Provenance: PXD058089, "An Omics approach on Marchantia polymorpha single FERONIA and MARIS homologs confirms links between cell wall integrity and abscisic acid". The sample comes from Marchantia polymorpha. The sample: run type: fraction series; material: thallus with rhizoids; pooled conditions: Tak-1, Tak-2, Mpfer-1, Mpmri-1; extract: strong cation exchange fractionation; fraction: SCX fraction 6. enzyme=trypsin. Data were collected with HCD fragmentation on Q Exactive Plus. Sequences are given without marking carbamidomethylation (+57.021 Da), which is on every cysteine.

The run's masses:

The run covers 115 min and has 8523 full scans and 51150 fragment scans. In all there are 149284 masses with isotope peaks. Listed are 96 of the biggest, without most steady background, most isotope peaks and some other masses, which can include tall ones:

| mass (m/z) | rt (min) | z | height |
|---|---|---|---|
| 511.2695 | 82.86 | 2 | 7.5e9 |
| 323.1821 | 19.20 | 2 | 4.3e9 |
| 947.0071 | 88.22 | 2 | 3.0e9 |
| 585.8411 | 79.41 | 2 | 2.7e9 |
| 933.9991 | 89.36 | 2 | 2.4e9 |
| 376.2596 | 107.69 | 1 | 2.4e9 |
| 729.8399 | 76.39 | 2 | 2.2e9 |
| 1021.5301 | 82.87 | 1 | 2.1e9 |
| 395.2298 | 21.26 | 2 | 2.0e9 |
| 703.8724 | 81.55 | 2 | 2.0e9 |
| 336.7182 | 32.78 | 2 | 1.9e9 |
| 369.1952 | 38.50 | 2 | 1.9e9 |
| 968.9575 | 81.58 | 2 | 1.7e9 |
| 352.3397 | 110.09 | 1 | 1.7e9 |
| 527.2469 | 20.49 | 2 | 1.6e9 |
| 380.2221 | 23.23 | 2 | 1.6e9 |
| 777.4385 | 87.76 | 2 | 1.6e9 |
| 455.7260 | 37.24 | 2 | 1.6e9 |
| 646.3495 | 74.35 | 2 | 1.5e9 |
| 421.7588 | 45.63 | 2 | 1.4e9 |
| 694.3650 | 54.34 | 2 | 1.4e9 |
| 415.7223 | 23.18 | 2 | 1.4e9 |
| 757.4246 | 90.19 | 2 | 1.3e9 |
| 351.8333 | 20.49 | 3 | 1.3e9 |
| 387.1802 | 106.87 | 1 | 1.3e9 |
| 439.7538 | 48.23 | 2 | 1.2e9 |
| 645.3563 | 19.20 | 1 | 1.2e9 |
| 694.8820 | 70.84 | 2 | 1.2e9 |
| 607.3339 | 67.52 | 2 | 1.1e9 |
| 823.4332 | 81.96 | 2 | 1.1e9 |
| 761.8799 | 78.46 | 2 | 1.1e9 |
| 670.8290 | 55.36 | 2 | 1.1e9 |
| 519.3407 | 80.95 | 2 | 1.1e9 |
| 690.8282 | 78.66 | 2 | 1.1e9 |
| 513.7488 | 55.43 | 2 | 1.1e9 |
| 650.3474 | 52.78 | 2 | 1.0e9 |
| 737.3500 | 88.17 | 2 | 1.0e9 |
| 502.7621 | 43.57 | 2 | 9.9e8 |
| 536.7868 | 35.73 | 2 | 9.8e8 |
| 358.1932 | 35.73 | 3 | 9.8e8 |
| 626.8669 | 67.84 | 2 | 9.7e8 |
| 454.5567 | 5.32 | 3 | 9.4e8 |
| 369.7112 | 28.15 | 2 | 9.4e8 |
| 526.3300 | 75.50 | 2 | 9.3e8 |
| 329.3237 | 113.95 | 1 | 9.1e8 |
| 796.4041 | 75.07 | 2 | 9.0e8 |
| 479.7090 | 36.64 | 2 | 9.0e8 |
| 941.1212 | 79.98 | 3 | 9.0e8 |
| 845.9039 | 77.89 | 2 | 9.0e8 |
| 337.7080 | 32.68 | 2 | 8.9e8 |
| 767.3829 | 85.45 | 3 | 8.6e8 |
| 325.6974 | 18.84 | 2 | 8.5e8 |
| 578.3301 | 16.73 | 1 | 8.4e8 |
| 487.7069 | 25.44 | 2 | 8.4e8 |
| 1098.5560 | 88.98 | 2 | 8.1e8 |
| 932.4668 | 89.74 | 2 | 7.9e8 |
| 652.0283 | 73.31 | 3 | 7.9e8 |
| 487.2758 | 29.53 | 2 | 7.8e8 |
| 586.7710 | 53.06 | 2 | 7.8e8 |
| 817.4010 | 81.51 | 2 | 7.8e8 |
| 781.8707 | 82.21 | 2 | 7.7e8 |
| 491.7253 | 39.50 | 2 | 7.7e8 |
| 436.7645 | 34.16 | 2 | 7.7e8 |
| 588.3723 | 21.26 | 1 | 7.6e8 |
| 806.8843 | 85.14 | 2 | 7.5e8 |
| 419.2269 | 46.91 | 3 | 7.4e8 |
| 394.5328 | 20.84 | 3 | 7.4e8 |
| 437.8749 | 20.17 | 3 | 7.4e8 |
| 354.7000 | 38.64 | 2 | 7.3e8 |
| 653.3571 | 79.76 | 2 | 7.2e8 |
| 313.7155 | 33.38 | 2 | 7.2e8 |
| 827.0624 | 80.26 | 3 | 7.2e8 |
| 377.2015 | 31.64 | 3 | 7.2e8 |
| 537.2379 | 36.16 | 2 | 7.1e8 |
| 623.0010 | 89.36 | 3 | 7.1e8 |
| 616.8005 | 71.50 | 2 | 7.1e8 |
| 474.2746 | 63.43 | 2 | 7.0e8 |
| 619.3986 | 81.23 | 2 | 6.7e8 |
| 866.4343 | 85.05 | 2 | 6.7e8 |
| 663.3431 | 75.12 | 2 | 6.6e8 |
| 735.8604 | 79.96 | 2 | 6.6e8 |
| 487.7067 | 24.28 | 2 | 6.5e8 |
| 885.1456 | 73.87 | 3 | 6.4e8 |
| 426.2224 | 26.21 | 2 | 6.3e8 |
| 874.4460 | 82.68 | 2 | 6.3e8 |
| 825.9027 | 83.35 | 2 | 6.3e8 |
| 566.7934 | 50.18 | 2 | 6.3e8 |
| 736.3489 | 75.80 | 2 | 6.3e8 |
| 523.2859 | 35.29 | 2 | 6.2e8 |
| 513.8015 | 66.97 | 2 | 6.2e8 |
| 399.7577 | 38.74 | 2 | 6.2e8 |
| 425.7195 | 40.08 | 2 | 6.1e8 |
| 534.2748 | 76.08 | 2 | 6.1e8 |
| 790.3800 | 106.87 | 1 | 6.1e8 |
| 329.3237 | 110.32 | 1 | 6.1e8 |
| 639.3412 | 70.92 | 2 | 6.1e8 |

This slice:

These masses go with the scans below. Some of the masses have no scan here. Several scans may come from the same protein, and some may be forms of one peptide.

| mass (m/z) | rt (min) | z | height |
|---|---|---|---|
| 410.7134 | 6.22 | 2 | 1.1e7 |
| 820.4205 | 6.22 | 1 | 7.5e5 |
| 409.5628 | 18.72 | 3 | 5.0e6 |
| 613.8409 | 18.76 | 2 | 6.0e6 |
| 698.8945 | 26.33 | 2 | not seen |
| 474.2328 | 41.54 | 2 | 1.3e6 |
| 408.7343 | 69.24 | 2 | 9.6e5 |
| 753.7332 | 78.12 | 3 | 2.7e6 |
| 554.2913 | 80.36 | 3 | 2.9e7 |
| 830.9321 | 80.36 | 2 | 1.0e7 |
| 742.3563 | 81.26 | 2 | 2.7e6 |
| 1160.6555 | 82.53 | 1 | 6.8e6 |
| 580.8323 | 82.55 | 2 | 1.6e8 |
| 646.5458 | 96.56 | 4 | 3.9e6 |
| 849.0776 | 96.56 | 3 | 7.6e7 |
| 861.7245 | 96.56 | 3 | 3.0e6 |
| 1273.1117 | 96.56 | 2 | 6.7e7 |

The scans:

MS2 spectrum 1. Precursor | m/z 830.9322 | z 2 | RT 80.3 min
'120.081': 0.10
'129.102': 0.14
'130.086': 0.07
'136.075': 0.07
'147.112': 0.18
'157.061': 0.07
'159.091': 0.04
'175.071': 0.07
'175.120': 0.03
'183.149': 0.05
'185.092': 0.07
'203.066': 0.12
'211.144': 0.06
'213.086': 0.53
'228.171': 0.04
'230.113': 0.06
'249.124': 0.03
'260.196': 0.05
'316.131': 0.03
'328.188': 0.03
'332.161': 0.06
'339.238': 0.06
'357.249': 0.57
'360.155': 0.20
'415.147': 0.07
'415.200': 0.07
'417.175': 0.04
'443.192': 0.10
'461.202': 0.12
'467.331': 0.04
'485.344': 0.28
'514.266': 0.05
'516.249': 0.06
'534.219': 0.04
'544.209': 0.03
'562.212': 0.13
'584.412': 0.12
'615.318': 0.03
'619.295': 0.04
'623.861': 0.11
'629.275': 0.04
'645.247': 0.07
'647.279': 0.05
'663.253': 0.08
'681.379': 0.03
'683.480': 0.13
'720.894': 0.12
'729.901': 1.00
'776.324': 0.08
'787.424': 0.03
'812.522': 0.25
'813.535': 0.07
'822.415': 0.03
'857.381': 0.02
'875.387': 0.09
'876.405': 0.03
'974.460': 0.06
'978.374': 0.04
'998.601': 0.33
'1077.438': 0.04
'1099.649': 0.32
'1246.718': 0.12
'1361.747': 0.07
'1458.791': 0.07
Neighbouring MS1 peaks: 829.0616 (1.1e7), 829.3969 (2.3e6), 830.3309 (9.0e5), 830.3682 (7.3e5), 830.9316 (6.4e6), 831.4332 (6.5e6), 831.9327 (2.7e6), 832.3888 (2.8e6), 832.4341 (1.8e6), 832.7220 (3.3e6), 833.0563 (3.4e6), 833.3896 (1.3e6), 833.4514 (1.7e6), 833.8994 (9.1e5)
Fragment matches: 729.901 y12^2 | 357.249 y3 | 213.086 DP internal | 998.601 y8 | 1099.649 y9 | 485.344 y4 | 812.522 y7 | 360.155 PDF internal | 147.112 y1 | 129.102 y1-H2O | 683.480 y6 | 562.212 b5 | 203.066 b2 | 1246.718 y10 | 461.202 PDFT internal | 720.894 y12-H2O^2 | 584.412 y5 | 623.861 y10^2 | 120.081 F immonium | 776.324 PDFTWE internal | 645.247 b6-H2O | 415.147 b4 | 175.071 a2 | 1458.791 y12 | 415.200 WEV internal | 1361.747 y11 | 185.092 DP-CO internal | 130.086 y1-NH3 | 339.238 y3-H2O | 211.144 PL internal | 260.196 y2 | 514.266 WEVV internal | 183.149 PL-CO internal | 647.279 PDFTW internal | 417.175 TWE internal | 978.374 b8 | 159.091 W immonium | 467.331 y4-H2O | 534.219 a5 | 228.171 VK internal | 249.124 FT internal | 328.188 EVV internal | 681.379 y11^2 | 316.131 WE internal | 822.415 p-NH3^2
Potential peptides:
1. SDPDFTWEVVKPLK, near certain, 99%

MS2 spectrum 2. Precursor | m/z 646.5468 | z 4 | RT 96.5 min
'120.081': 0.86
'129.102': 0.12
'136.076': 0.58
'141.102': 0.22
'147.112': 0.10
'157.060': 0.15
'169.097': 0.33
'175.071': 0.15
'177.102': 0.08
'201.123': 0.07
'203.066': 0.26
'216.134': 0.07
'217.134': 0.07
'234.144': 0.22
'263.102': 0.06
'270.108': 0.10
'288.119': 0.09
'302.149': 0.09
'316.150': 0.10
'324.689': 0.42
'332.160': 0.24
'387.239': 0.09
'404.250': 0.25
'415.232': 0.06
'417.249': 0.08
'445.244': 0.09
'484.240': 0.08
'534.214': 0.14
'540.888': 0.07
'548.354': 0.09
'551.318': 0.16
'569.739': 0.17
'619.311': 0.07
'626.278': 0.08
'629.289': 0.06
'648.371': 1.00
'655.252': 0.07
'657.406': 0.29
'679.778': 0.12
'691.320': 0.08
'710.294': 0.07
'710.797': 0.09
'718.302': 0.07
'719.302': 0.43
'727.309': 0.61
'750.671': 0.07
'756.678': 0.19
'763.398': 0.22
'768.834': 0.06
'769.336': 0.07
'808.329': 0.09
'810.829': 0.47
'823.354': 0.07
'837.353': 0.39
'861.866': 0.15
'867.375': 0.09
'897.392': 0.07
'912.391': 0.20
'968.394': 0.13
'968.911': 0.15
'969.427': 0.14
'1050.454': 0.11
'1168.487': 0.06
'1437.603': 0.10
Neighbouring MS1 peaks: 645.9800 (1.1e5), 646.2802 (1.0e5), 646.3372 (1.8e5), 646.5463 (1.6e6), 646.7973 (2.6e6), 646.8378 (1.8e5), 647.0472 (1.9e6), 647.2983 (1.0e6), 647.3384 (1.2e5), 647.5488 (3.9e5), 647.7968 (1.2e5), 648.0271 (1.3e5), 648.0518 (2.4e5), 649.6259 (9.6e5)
Fragment matches: 648.371 y6 | 120.081 F immonium | 136.076 Y immonium | 719.302 y13^2 | 324.689 y6^2 | 169.097 PA internal | 203.066 b2 | 404.250 y4 | 332.160 PAY internal | 763.398 y7 | 141.102 PA-CO internal | 234.144 y2 | 912.391 y17^2 | 551.318 y5 | 175.071 a2 | 861.866 y16^2 | 129.102 y1-H2O | 1050.454 y19^2 | 316.150 b3 | 1437.603 y13 | 147.112 y1 | 270.108 TGE-H2O internal | 288.119 TGE internal | 445.244 IPAY internal | 302.149 PFG internal | 710.797 y13-NH3^2 | 484.240 b5 | 201.123 LS internal | 216.134 y2-H2O | 710.294 y13-H2O^2 | 769.336 y14^2 13C | 263.102 FD internal | 768.834 y14^2 | 415.232 PFGL internal | 629.289 b6-H2O
Potential peptides:
1. SDIPAYLTGEVPGDYGFDPFGLSK plus a potassium ion in place of a proton (+37.956 Da), site not determined, very likely, 90%

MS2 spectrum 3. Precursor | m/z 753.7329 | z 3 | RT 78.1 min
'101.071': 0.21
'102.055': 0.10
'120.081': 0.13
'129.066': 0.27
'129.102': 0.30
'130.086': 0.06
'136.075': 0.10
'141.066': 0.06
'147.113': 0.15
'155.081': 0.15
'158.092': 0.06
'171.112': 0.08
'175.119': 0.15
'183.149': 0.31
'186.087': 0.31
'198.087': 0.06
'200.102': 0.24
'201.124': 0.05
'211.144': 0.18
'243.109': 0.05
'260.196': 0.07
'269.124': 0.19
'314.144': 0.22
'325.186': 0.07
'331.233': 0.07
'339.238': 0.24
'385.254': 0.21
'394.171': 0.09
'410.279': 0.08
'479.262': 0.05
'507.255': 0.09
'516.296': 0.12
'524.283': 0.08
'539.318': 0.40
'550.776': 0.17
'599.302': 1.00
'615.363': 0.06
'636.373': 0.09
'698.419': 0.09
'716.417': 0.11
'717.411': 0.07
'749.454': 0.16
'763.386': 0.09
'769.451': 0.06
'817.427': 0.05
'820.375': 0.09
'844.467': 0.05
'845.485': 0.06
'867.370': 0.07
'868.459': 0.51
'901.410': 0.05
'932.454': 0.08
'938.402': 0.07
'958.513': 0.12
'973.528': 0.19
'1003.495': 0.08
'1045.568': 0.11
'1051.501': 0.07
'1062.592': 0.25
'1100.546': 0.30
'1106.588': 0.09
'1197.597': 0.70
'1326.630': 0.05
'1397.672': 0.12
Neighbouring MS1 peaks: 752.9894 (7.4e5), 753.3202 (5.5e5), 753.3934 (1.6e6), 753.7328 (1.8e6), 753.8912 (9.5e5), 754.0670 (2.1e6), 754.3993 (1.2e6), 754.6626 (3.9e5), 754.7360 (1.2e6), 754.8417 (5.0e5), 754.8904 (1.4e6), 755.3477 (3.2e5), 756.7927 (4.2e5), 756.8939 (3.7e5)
Fragment matches: 599.302 y11^2 | 1197.597 y11 | 868.459 y16^2 | 539.318 PLKAE internal | 186.087 AN internal | 183.149 PI-CO internal | 129.102 y1-H2O | 1100.546 y10 | 129.066 b2 | 1062.592 b11 | 200.102 b3 | 339.238 PLK internal | 314.144 b4 | 101.071 a2 | 973.528 y18^2 | 211.144 PI internal | 550.776 y10^2 | 147.113 y1 | 1397.672 y13 | 1045.568 b11-NH3 | 102.055 E immonium | 763.386 y14^2 | 394.171 b5-NH3 | 507.255 b6-NH3 | 636.373 PLKAEP internal | 524.283 b6 | 1003.495 y9 | 932.454 y8 | 260.196 y2 | 331.233 y3 | 325.186 NPI internal | 130.086 y1-NH3 | 158.092 AN-CO internal | 845.485 b9-NH3 | 817.427 y7 | 1326.630 y12
Potential peptides:
1. GAANPIPLKAEPPADDEIEALK, near certain, 99%

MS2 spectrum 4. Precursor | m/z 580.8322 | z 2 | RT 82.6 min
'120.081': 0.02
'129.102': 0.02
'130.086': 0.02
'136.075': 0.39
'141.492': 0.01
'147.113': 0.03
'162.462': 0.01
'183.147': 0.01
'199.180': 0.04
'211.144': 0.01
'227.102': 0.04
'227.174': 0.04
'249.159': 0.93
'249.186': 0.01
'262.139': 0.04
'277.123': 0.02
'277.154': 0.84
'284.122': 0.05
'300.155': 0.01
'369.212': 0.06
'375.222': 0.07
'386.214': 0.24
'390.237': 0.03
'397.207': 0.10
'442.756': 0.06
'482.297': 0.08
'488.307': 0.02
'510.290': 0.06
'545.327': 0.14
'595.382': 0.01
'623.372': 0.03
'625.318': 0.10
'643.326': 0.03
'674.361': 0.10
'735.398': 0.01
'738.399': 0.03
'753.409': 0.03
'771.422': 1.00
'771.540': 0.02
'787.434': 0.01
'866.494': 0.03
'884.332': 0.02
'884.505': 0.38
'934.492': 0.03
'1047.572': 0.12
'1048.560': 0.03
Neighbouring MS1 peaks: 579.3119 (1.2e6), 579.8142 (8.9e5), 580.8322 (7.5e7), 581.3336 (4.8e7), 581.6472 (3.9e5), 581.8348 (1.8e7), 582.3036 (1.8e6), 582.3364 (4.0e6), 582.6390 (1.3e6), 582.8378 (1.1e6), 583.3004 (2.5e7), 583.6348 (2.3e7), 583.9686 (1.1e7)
Fragment matches: 771.422 y7 | 249.159 a2 | 277.154 b2 | 136.075 Y immonium | 884.505 y8 | 386.214 y7^2 | 545.327 y5 | 1047.572 y9 | 625.318 PEGLLD internal | 397.207 LPEG internal | 375.222 y3 | 510.290 PEGLL internal | 442.756 y8^2 | 284.122 PEG internal | 262.139 y2 | 227.174 LL internal | 227.102 PE internal | 199.180 LL-CO internal | 753.409 y7-H2O | 390.237 b3 | 866.494 y8-H2O | 147.113 y1 | 129.102 y1-H2O | 488.307 y4 | 130.086 y1-NH3 | 211.144 LP internal | 183.147 LP-CO internal | 300.155 EGL internal
Potential peptides:
1. IYLPEGLLDK, near certain, 99%

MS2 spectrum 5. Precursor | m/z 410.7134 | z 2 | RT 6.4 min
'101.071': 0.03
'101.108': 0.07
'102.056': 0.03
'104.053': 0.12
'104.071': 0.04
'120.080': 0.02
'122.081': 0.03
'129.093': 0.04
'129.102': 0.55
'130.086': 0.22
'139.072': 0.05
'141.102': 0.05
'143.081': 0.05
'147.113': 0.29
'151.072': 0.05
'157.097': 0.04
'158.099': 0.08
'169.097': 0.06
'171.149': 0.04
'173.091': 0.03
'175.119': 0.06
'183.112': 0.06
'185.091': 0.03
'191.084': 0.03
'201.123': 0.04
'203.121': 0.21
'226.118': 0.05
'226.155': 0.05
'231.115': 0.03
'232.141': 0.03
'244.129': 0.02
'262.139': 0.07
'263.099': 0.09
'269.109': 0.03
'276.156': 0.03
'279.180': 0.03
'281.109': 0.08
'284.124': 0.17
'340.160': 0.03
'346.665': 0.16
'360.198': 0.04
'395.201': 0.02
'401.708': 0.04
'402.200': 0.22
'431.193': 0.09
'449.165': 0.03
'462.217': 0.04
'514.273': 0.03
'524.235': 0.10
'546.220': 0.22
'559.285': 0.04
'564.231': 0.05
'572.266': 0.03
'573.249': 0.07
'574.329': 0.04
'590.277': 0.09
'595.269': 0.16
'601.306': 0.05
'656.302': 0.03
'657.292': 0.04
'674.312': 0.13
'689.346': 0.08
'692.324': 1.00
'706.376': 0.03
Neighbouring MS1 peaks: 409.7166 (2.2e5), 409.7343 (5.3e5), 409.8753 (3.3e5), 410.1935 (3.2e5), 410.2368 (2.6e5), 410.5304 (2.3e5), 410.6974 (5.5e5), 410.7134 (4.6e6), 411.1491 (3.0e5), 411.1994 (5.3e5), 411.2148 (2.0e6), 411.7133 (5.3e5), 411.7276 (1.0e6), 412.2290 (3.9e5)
Fragment matches: 692.324 y6 | 129.102 y1-H2O | 147.113 y1 | 546.220 PADFD internal | 130.086 y1-NH3 | 402.200 p-NH3^2 | 284.124 PAD internal | 346.665 y6^2 | 595.269 y5 | 674.312 b6 | 524.235 y4 | 431.193 PADF internal | 101.108 a1 | 262.139 y2 | 169.097 PA internal | 226.155 b2 | 141.102 PA-CO internal | 401.708 p-H2O^2 | 657.292 b6-NH3 | 559.285 b5 | 449.165 ADFD internal | 656.302 b6-H2O | 279.180 b3-H2O | 244.129 y2-H2O | 120.080 F immonium
Potential peptides:
1. KPADFDK, near certain, 99%

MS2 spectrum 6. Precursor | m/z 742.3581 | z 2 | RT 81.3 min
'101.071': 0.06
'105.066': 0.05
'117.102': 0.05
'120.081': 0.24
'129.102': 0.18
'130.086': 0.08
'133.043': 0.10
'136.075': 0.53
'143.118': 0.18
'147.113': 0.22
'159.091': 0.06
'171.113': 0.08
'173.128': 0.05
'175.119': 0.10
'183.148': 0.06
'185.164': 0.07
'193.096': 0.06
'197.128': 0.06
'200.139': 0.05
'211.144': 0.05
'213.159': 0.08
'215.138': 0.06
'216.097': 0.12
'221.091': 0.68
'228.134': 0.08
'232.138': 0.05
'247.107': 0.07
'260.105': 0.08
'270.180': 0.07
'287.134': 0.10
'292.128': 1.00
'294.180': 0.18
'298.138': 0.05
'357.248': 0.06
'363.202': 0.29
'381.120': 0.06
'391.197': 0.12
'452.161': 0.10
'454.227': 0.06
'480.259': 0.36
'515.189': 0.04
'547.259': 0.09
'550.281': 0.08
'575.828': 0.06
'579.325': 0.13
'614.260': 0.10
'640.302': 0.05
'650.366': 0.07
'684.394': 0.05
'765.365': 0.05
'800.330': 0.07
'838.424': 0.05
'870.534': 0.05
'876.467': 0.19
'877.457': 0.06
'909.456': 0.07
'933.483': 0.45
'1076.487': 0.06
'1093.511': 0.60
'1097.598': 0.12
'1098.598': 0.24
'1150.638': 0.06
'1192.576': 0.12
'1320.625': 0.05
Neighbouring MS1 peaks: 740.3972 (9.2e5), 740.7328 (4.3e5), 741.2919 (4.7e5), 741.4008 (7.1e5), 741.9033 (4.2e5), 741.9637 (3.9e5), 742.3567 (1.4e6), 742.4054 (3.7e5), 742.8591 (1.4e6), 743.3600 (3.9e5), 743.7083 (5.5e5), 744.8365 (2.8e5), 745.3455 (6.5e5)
Fragment matches: 292.128 b3 | 221.091 b2 | 1093.511 y9 | 136.075 Y immonium | 933.483 y8 | 480.259 y3 | 363.202 a4 | 120.081 F immonium | 147.113 y1 | 876.467 y7 | 294.180 y2 | 129.102 y1-H2O | 143.118 AV-CO internal | 579.325 y4 | 1192.576 y10 | 391.197 b4 | 133.043 C(cam) immonium | 547.259 y9^2 | 228.134 GAV internal | 130.086 y1-NH3 | 260.105 VC internal | 171.113 AV internal | 650.366 y5 | 159.091 W immonium | 193.096 a2 | 1076.487 y9-NH3 | 298.138 PEA internal | 1320.625 y12
Potential peptides:
1. YGAVCGPEAVWFK, near certain, 99%

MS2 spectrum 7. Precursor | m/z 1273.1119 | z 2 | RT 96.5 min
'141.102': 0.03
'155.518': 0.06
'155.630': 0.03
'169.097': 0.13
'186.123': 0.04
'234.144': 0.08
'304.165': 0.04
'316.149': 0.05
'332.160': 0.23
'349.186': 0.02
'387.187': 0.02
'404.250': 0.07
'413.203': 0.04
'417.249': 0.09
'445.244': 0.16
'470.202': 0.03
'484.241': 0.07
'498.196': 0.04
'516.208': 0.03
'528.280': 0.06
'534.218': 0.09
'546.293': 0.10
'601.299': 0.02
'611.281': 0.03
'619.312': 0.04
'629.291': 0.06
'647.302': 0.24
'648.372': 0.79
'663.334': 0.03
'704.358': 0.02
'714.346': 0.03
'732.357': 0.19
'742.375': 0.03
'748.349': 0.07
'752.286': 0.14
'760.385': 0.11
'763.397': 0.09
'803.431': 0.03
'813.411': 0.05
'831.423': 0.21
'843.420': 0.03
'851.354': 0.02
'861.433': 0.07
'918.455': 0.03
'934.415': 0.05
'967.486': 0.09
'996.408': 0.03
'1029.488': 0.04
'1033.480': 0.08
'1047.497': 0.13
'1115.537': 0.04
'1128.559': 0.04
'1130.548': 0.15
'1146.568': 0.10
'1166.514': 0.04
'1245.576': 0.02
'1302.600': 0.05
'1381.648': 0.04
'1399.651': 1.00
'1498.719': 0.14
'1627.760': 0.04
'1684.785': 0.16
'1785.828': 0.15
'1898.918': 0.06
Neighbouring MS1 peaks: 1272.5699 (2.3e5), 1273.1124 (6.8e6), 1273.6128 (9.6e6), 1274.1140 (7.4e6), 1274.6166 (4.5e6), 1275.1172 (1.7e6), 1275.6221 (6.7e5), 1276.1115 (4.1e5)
Compared with scan 2, this peptide measures about 37.95 Da lighter. The peaks in common include that scan's b3, b5, y2, y4, y6 and y7. Shifted by that mass: that scan's y13 to 1399.651.
Fragment matches: 1399.651 y13 | 648.372 y6 | 647.302 b6 | 332.160 PAY internal | 445.244 IPAY internal | 1684.785 y16 | 1130.548 y10 | 1785.828 y17 | 1498.719 y14 | 169.097 PA internal | 1047.497 b10 | 760.385 b7 | 1146.568 b11 | 546.293 PAYLT internal | 763.397 y7 | 967.486 y9 | 234.144 y2 | 404.250 y4 | 484.241 b5 | 861.433 b8 | 629.291 b6-H2O | 1898.918 y18 | 316.149 b3 | 1302.600 y12 | 1128.559 b11-H2O | 1381.648 y13-H2O | 1029.488 b10-H2O | 619.312 a6 | 1115.537 y21^2 | 1627.760 y15 | 413.203 b4 | 742.375 b7-H2O | 918.455 b9 | 843.420 b8-H2O | 141.102 PA-CO internal | 1245.576 y11 | 387.187 TGEV internal
Potential peptides:
1. SDIPAYLTGEVPGDYGFDPFGLSK, near certain, 99%

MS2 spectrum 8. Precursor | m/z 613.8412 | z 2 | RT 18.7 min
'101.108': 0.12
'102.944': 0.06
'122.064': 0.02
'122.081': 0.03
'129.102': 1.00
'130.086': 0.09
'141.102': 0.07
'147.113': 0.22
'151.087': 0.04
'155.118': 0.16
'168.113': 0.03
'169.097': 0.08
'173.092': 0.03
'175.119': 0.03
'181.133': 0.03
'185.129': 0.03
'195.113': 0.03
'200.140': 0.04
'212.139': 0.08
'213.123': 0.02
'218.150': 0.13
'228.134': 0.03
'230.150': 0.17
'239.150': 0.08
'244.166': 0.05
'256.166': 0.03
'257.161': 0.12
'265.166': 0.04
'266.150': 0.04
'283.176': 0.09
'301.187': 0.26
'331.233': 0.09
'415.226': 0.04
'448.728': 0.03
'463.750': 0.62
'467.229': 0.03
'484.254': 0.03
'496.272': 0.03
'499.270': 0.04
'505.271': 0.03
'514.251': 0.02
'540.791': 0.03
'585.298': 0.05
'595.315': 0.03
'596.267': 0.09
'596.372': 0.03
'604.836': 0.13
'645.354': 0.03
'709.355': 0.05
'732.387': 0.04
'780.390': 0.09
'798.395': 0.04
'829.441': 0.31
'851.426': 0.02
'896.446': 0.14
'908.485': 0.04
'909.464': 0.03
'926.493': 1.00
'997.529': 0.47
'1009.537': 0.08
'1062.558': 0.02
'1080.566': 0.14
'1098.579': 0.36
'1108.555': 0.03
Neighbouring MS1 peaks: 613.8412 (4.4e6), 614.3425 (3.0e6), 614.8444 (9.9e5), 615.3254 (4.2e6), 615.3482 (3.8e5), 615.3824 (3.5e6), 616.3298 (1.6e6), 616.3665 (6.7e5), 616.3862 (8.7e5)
Fragment matches: 129.102 y1-H2O | 926.493 y9 | 463.750 y9^2 | 997.529 y10 | 1098.579 y11 | 829.441 y8 | 301.187 b3 | 147.113 y1 | 230.150 b2 | 1080.566 b11 | 896.446 b9 | 604.836 p-H2O^2 | 218.150 y2 | 101.108 a1 | 331.233 y3 | 130.086 y1-NH3 | 283.176 b3-H2O | 596.267 PPSNAE internal | 212.139 b2-H2O | 1009.537 b10 | 169.097 AP internal | 141.102 AP-CO internal | 499.270 y10^2 | 908.485 y9-H2O | 200.140 y2-H2O | 266.150 APP internal | 415.226 y8^2 | 732.387 y7 | 185.129 LA internal | 448.728 b9^2 | 173.092 TA internal | 505.271 b10^2 | 645.354 y6 | 909.464 y9-NH3 | 195.113 PP internal | 540.791 b11^2 | 1062.558 b11-H2O | 213.123 b2-NH3
Potential peptides:
1. KTAPPSNAELAK, near certain, 99%

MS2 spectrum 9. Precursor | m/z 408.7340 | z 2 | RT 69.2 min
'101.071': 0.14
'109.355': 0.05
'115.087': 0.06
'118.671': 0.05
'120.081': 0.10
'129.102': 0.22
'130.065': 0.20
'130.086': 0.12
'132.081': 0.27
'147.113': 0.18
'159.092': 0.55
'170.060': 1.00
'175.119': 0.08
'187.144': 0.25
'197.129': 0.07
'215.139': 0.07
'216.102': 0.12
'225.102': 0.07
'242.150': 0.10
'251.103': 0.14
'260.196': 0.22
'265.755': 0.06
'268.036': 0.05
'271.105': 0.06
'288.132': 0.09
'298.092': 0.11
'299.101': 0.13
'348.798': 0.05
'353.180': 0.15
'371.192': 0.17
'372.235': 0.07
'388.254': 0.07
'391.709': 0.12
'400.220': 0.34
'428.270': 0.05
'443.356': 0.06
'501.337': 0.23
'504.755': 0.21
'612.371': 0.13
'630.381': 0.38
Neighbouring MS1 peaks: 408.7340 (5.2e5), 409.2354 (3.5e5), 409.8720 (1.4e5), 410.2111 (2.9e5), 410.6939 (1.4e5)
Fragment matches: -
Potential peptides: none found

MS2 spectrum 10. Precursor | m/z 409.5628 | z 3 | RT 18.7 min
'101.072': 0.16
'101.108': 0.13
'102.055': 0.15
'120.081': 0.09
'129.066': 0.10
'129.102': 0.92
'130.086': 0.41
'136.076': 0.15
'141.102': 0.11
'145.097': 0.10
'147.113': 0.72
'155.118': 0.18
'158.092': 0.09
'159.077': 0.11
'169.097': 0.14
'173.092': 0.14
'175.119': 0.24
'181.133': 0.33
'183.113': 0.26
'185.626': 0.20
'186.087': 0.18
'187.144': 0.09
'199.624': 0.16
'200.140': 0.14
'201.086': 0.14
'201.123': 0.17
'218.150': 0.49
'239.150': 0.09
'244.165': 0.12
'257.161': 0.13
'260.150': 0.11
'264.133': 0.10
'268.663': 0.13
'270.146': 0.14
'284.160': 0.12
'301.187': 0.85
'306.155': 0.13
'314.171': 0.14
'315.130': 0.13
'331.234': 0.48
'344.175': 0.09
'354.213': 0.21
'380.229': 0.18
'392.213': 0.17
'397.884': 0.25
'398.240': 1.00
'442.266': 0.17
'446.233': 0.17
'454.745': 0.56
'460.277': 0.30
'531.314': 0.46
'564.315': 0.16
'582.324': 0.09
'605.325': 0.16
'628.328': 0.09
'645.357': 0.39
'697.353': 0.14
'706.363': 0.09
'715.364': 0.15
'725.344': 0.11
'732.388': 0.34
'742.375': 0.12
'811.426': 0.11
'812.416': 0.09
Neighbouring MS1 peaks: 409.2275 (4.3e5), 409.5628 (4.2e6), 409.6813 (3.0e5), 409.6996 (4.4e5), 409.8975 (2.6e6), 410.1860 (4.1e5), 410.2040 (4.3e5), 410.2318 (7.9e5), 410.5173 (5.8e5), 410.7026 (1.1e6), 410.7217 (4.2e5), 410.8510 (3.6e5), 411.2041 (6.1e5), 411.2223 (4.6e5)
Same neutral mass as scan 8, at another charge and at about the same time. Recurring here: that scan's b3, y1, y2, y3, y6 and y7.
Fragment matches: 398.240 b4 | 129.102 y1-H2O | 301.187 b3 | 147.113 y1 | 454.745 y9-H2O^2 | 218.150 y2 | 331.234 y3 | 531.314 y5 | 130.086 y1-NH3 | 645.357 y6 | 732.388 y7 | 460.277 y4 | 186.087 NA internal | 380.229 b4-H2O | 442.266 y4-H2O | 201.123 y2-NH3 | 564.315 b6-H2O | 199.624 b4^2 | 102.055 E immonium | 715.364 y7-NH3 | 169.097 AP internal | 270.146 TAP internal | 173.092 TA internal | 314.171 AEL internal | 201.086 AE internal | 200.140 y2-H2O | 315.130 NAE internal | 101.108 a1 | 284.160 b3-NH3 | 811.426 y8-H2O | 141.102 AP-CO internal | 145.097 TA-CO internal | 628.328 y6-NH3 | 158.092 NA-CO internal | 582.324 b6 | 812.416 y8-NH3
Potential peptides:
1. KTAPPSNAELAK, near certain, 99%

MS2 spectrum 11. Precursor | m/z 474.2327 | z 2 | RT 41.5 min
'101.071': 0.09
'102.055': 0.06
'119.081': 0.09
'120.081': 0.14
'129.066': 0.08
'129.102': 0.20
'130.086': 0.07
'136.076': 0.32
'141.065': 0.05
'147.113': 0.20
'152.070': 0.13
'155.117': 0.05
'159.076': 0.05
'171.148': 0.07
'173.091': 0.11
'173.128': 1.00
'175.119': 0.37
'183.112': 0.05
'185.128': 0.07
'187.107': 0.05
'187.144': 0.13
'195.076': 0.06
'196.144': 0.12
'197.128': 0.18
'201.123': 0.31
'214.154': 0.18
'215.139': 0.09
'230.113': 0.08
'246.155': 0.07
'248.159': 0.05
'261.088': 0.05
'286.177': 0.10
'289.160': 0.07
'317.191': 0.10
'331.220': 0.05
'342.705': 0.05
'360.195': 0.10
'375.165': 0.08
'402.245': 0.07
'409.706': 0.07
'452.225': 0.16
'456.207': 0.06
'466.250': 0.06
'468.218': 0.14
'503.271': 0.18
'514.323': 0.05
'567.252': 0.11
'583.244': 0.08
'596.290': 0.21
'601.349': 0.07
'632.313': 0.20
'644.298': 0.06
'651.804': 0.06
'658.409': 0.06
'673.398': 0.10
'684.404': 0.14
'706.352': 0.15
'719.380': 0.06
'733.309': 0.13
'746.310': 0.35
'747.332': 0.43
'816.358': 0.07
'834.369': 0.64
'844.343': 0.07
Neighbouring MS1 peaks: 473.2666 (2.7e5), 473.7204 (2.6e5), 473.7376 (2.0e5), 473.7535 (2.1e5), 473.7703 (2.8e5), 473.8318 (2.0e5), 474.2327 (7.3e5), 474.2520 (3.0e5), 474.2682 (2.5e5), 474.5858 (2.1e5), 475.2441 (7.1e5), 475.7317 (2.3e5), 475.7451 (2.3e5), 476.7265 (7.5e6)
Fragment matches: 173.128 a2 | 834.369 y7 | 747.332 y6 | 175.119 y1 | 201.123 b2 | 632.313 y5 | 503.271 y4 | 317.191 y3 | 246.155 y2 | 816.358 y7-H2O | 102.055 E immonium | 183.112 b2-H2O
Potential peptides:
1. LSDEWAAR, near certain, 99%

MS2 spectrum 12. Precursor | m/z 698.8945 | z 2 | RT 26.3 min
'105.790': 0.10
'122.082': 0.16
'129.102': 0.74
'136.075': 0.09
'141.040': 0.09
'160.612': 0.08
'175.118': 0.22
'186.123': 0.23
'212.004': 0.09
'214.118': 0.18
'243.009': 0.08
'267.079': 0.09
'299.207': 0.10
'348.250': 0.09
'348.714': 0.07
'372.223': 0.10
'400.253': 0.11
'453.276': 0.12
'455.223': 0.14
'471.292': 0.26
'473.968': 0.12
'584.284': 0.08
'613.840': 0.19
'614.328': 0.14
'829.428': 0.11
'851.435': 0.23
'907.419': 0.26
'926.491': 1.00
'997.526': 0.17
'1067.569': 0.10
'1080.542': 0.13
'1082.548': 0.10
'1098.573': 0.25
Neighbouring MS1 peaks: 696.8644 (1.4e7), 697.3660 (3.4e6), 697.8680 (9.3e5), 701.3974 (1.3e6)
Relative to scan 8, this peptide measures about 170.11 Da heavier. The peaks in common include that scan's y9, y10 and y11. Shifted by that mass: that scan's b2 to 400.253 (b4 here), b3 to 471.292 (b5 here).
Fragment matches: 926.491 y9 | 129.102 y1-H2O | 471.292 b5 | 1098.573 y11 | 613.840 y12^2 | 997.526 y10 | 453.276 b5-H2O | 400.253 b4 | 372.223 AKTA internal | 299.207 b3
Potential peptides:
1. VAKTAPPSNAELAK, very likely, 90%

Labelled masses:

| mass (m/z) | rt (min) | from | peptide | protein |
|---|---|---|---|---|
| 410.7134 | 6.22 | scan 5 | KPADFDK | Chlorophyll a-b binding protein, chloroplastic (A0A176WA68) |
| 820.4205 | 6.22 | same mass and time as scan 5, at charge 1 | KPADFDK | Chlorophyll a-b binding protein, chloroplastic (A0A176WA68) |
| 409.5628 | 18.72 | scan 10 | KTAPPSNAELAK | Chlorophyll a-b binding protein, chloroplastic (A0A176WA68) |
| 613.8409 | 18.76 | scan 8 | KTAPPSNAELAK | Chlorophyll a-b binding protein, chloroplastic (A0A176WA68) |
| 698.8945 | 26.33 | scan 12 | VAKTAPPSNAELAK | Chlorophyll a-b binding protein, chloroplastic (A0A176WA68) |
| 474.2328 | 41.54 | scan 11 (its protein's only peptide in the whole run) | LSDEWAAR | Uncharacterized protein (A0A176W5Y7) (rests on one peptide) |
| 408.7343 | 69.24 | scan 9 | not assigned | - |
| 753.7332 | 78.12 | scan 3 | GAANPIPLKAEPPADDEIEALK | Anaphase-promoting complex subunit 4-like WD40 domain-containing protein (A0AAF6B0N6) |
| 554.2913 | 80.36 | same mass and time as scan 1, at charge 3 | SDPDFTWEVVKPLK | S-adenosylmethionine synthase (A0A2R6VYI4) |
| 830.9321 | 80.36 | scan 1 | SDPDFTWEVVKPLK | S-adenosylmethionine synthase (A0A2R6VYI4) |
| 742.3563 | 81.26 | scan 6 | YGAVCGPEAVWFK | Chlorophyll a-b binding protein, chloroplastic (A0A176WA68) |
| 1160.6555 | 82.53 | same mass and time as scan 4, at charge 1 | IYLPEGLLDK | Chlorophyll a-b binding protein, chloroplastic (A0A176WA68) |
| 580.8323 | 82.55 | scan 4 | IYLPEGLLDK | Chlorophyll a-b binding protein, chloroplastic (A0A176WA68) |
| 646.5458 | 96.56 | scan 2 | SDIPAYLTGEVPGDYGFDPFGLSK plus a potassium ion in place of a proton (+37.956 Da), site not determined | Chlorophyll a-b binding protein, chloroplastic (A0A176WA68) |
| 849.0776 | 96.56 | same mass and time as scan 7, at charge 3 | SDIPAYLTGEVPGDYGFDPFGLSK | Chlorophyll a-b binding protein, chloroplastic (A0A176WA68) |
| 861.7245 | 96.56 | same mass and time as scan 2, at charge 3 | SDIPAYLTGEVPGDYGFDPFGLSK + a potassium ion in place of a proton (+37.956 Da) (site open) | Chlorophyll a-b binding protein, chloroplastic (A0A176WA68) |
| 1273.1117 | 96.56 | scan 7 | SDIPAYLTGEVPGDYGFDPFGLSK | Chlorophyll a-b binding protein, chloroplastic (A0A176WA68) |

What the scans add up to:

- Scans 2, 4, 5, 6, 7, 8, 10 and 12: 6 peptides of Chlorophyll a-b binding protein, chloroplastic (AXG93_3036s1330, A0A176WA68). These scans cover residues 55-68, 76-116 and 144-156 of its 290 residues.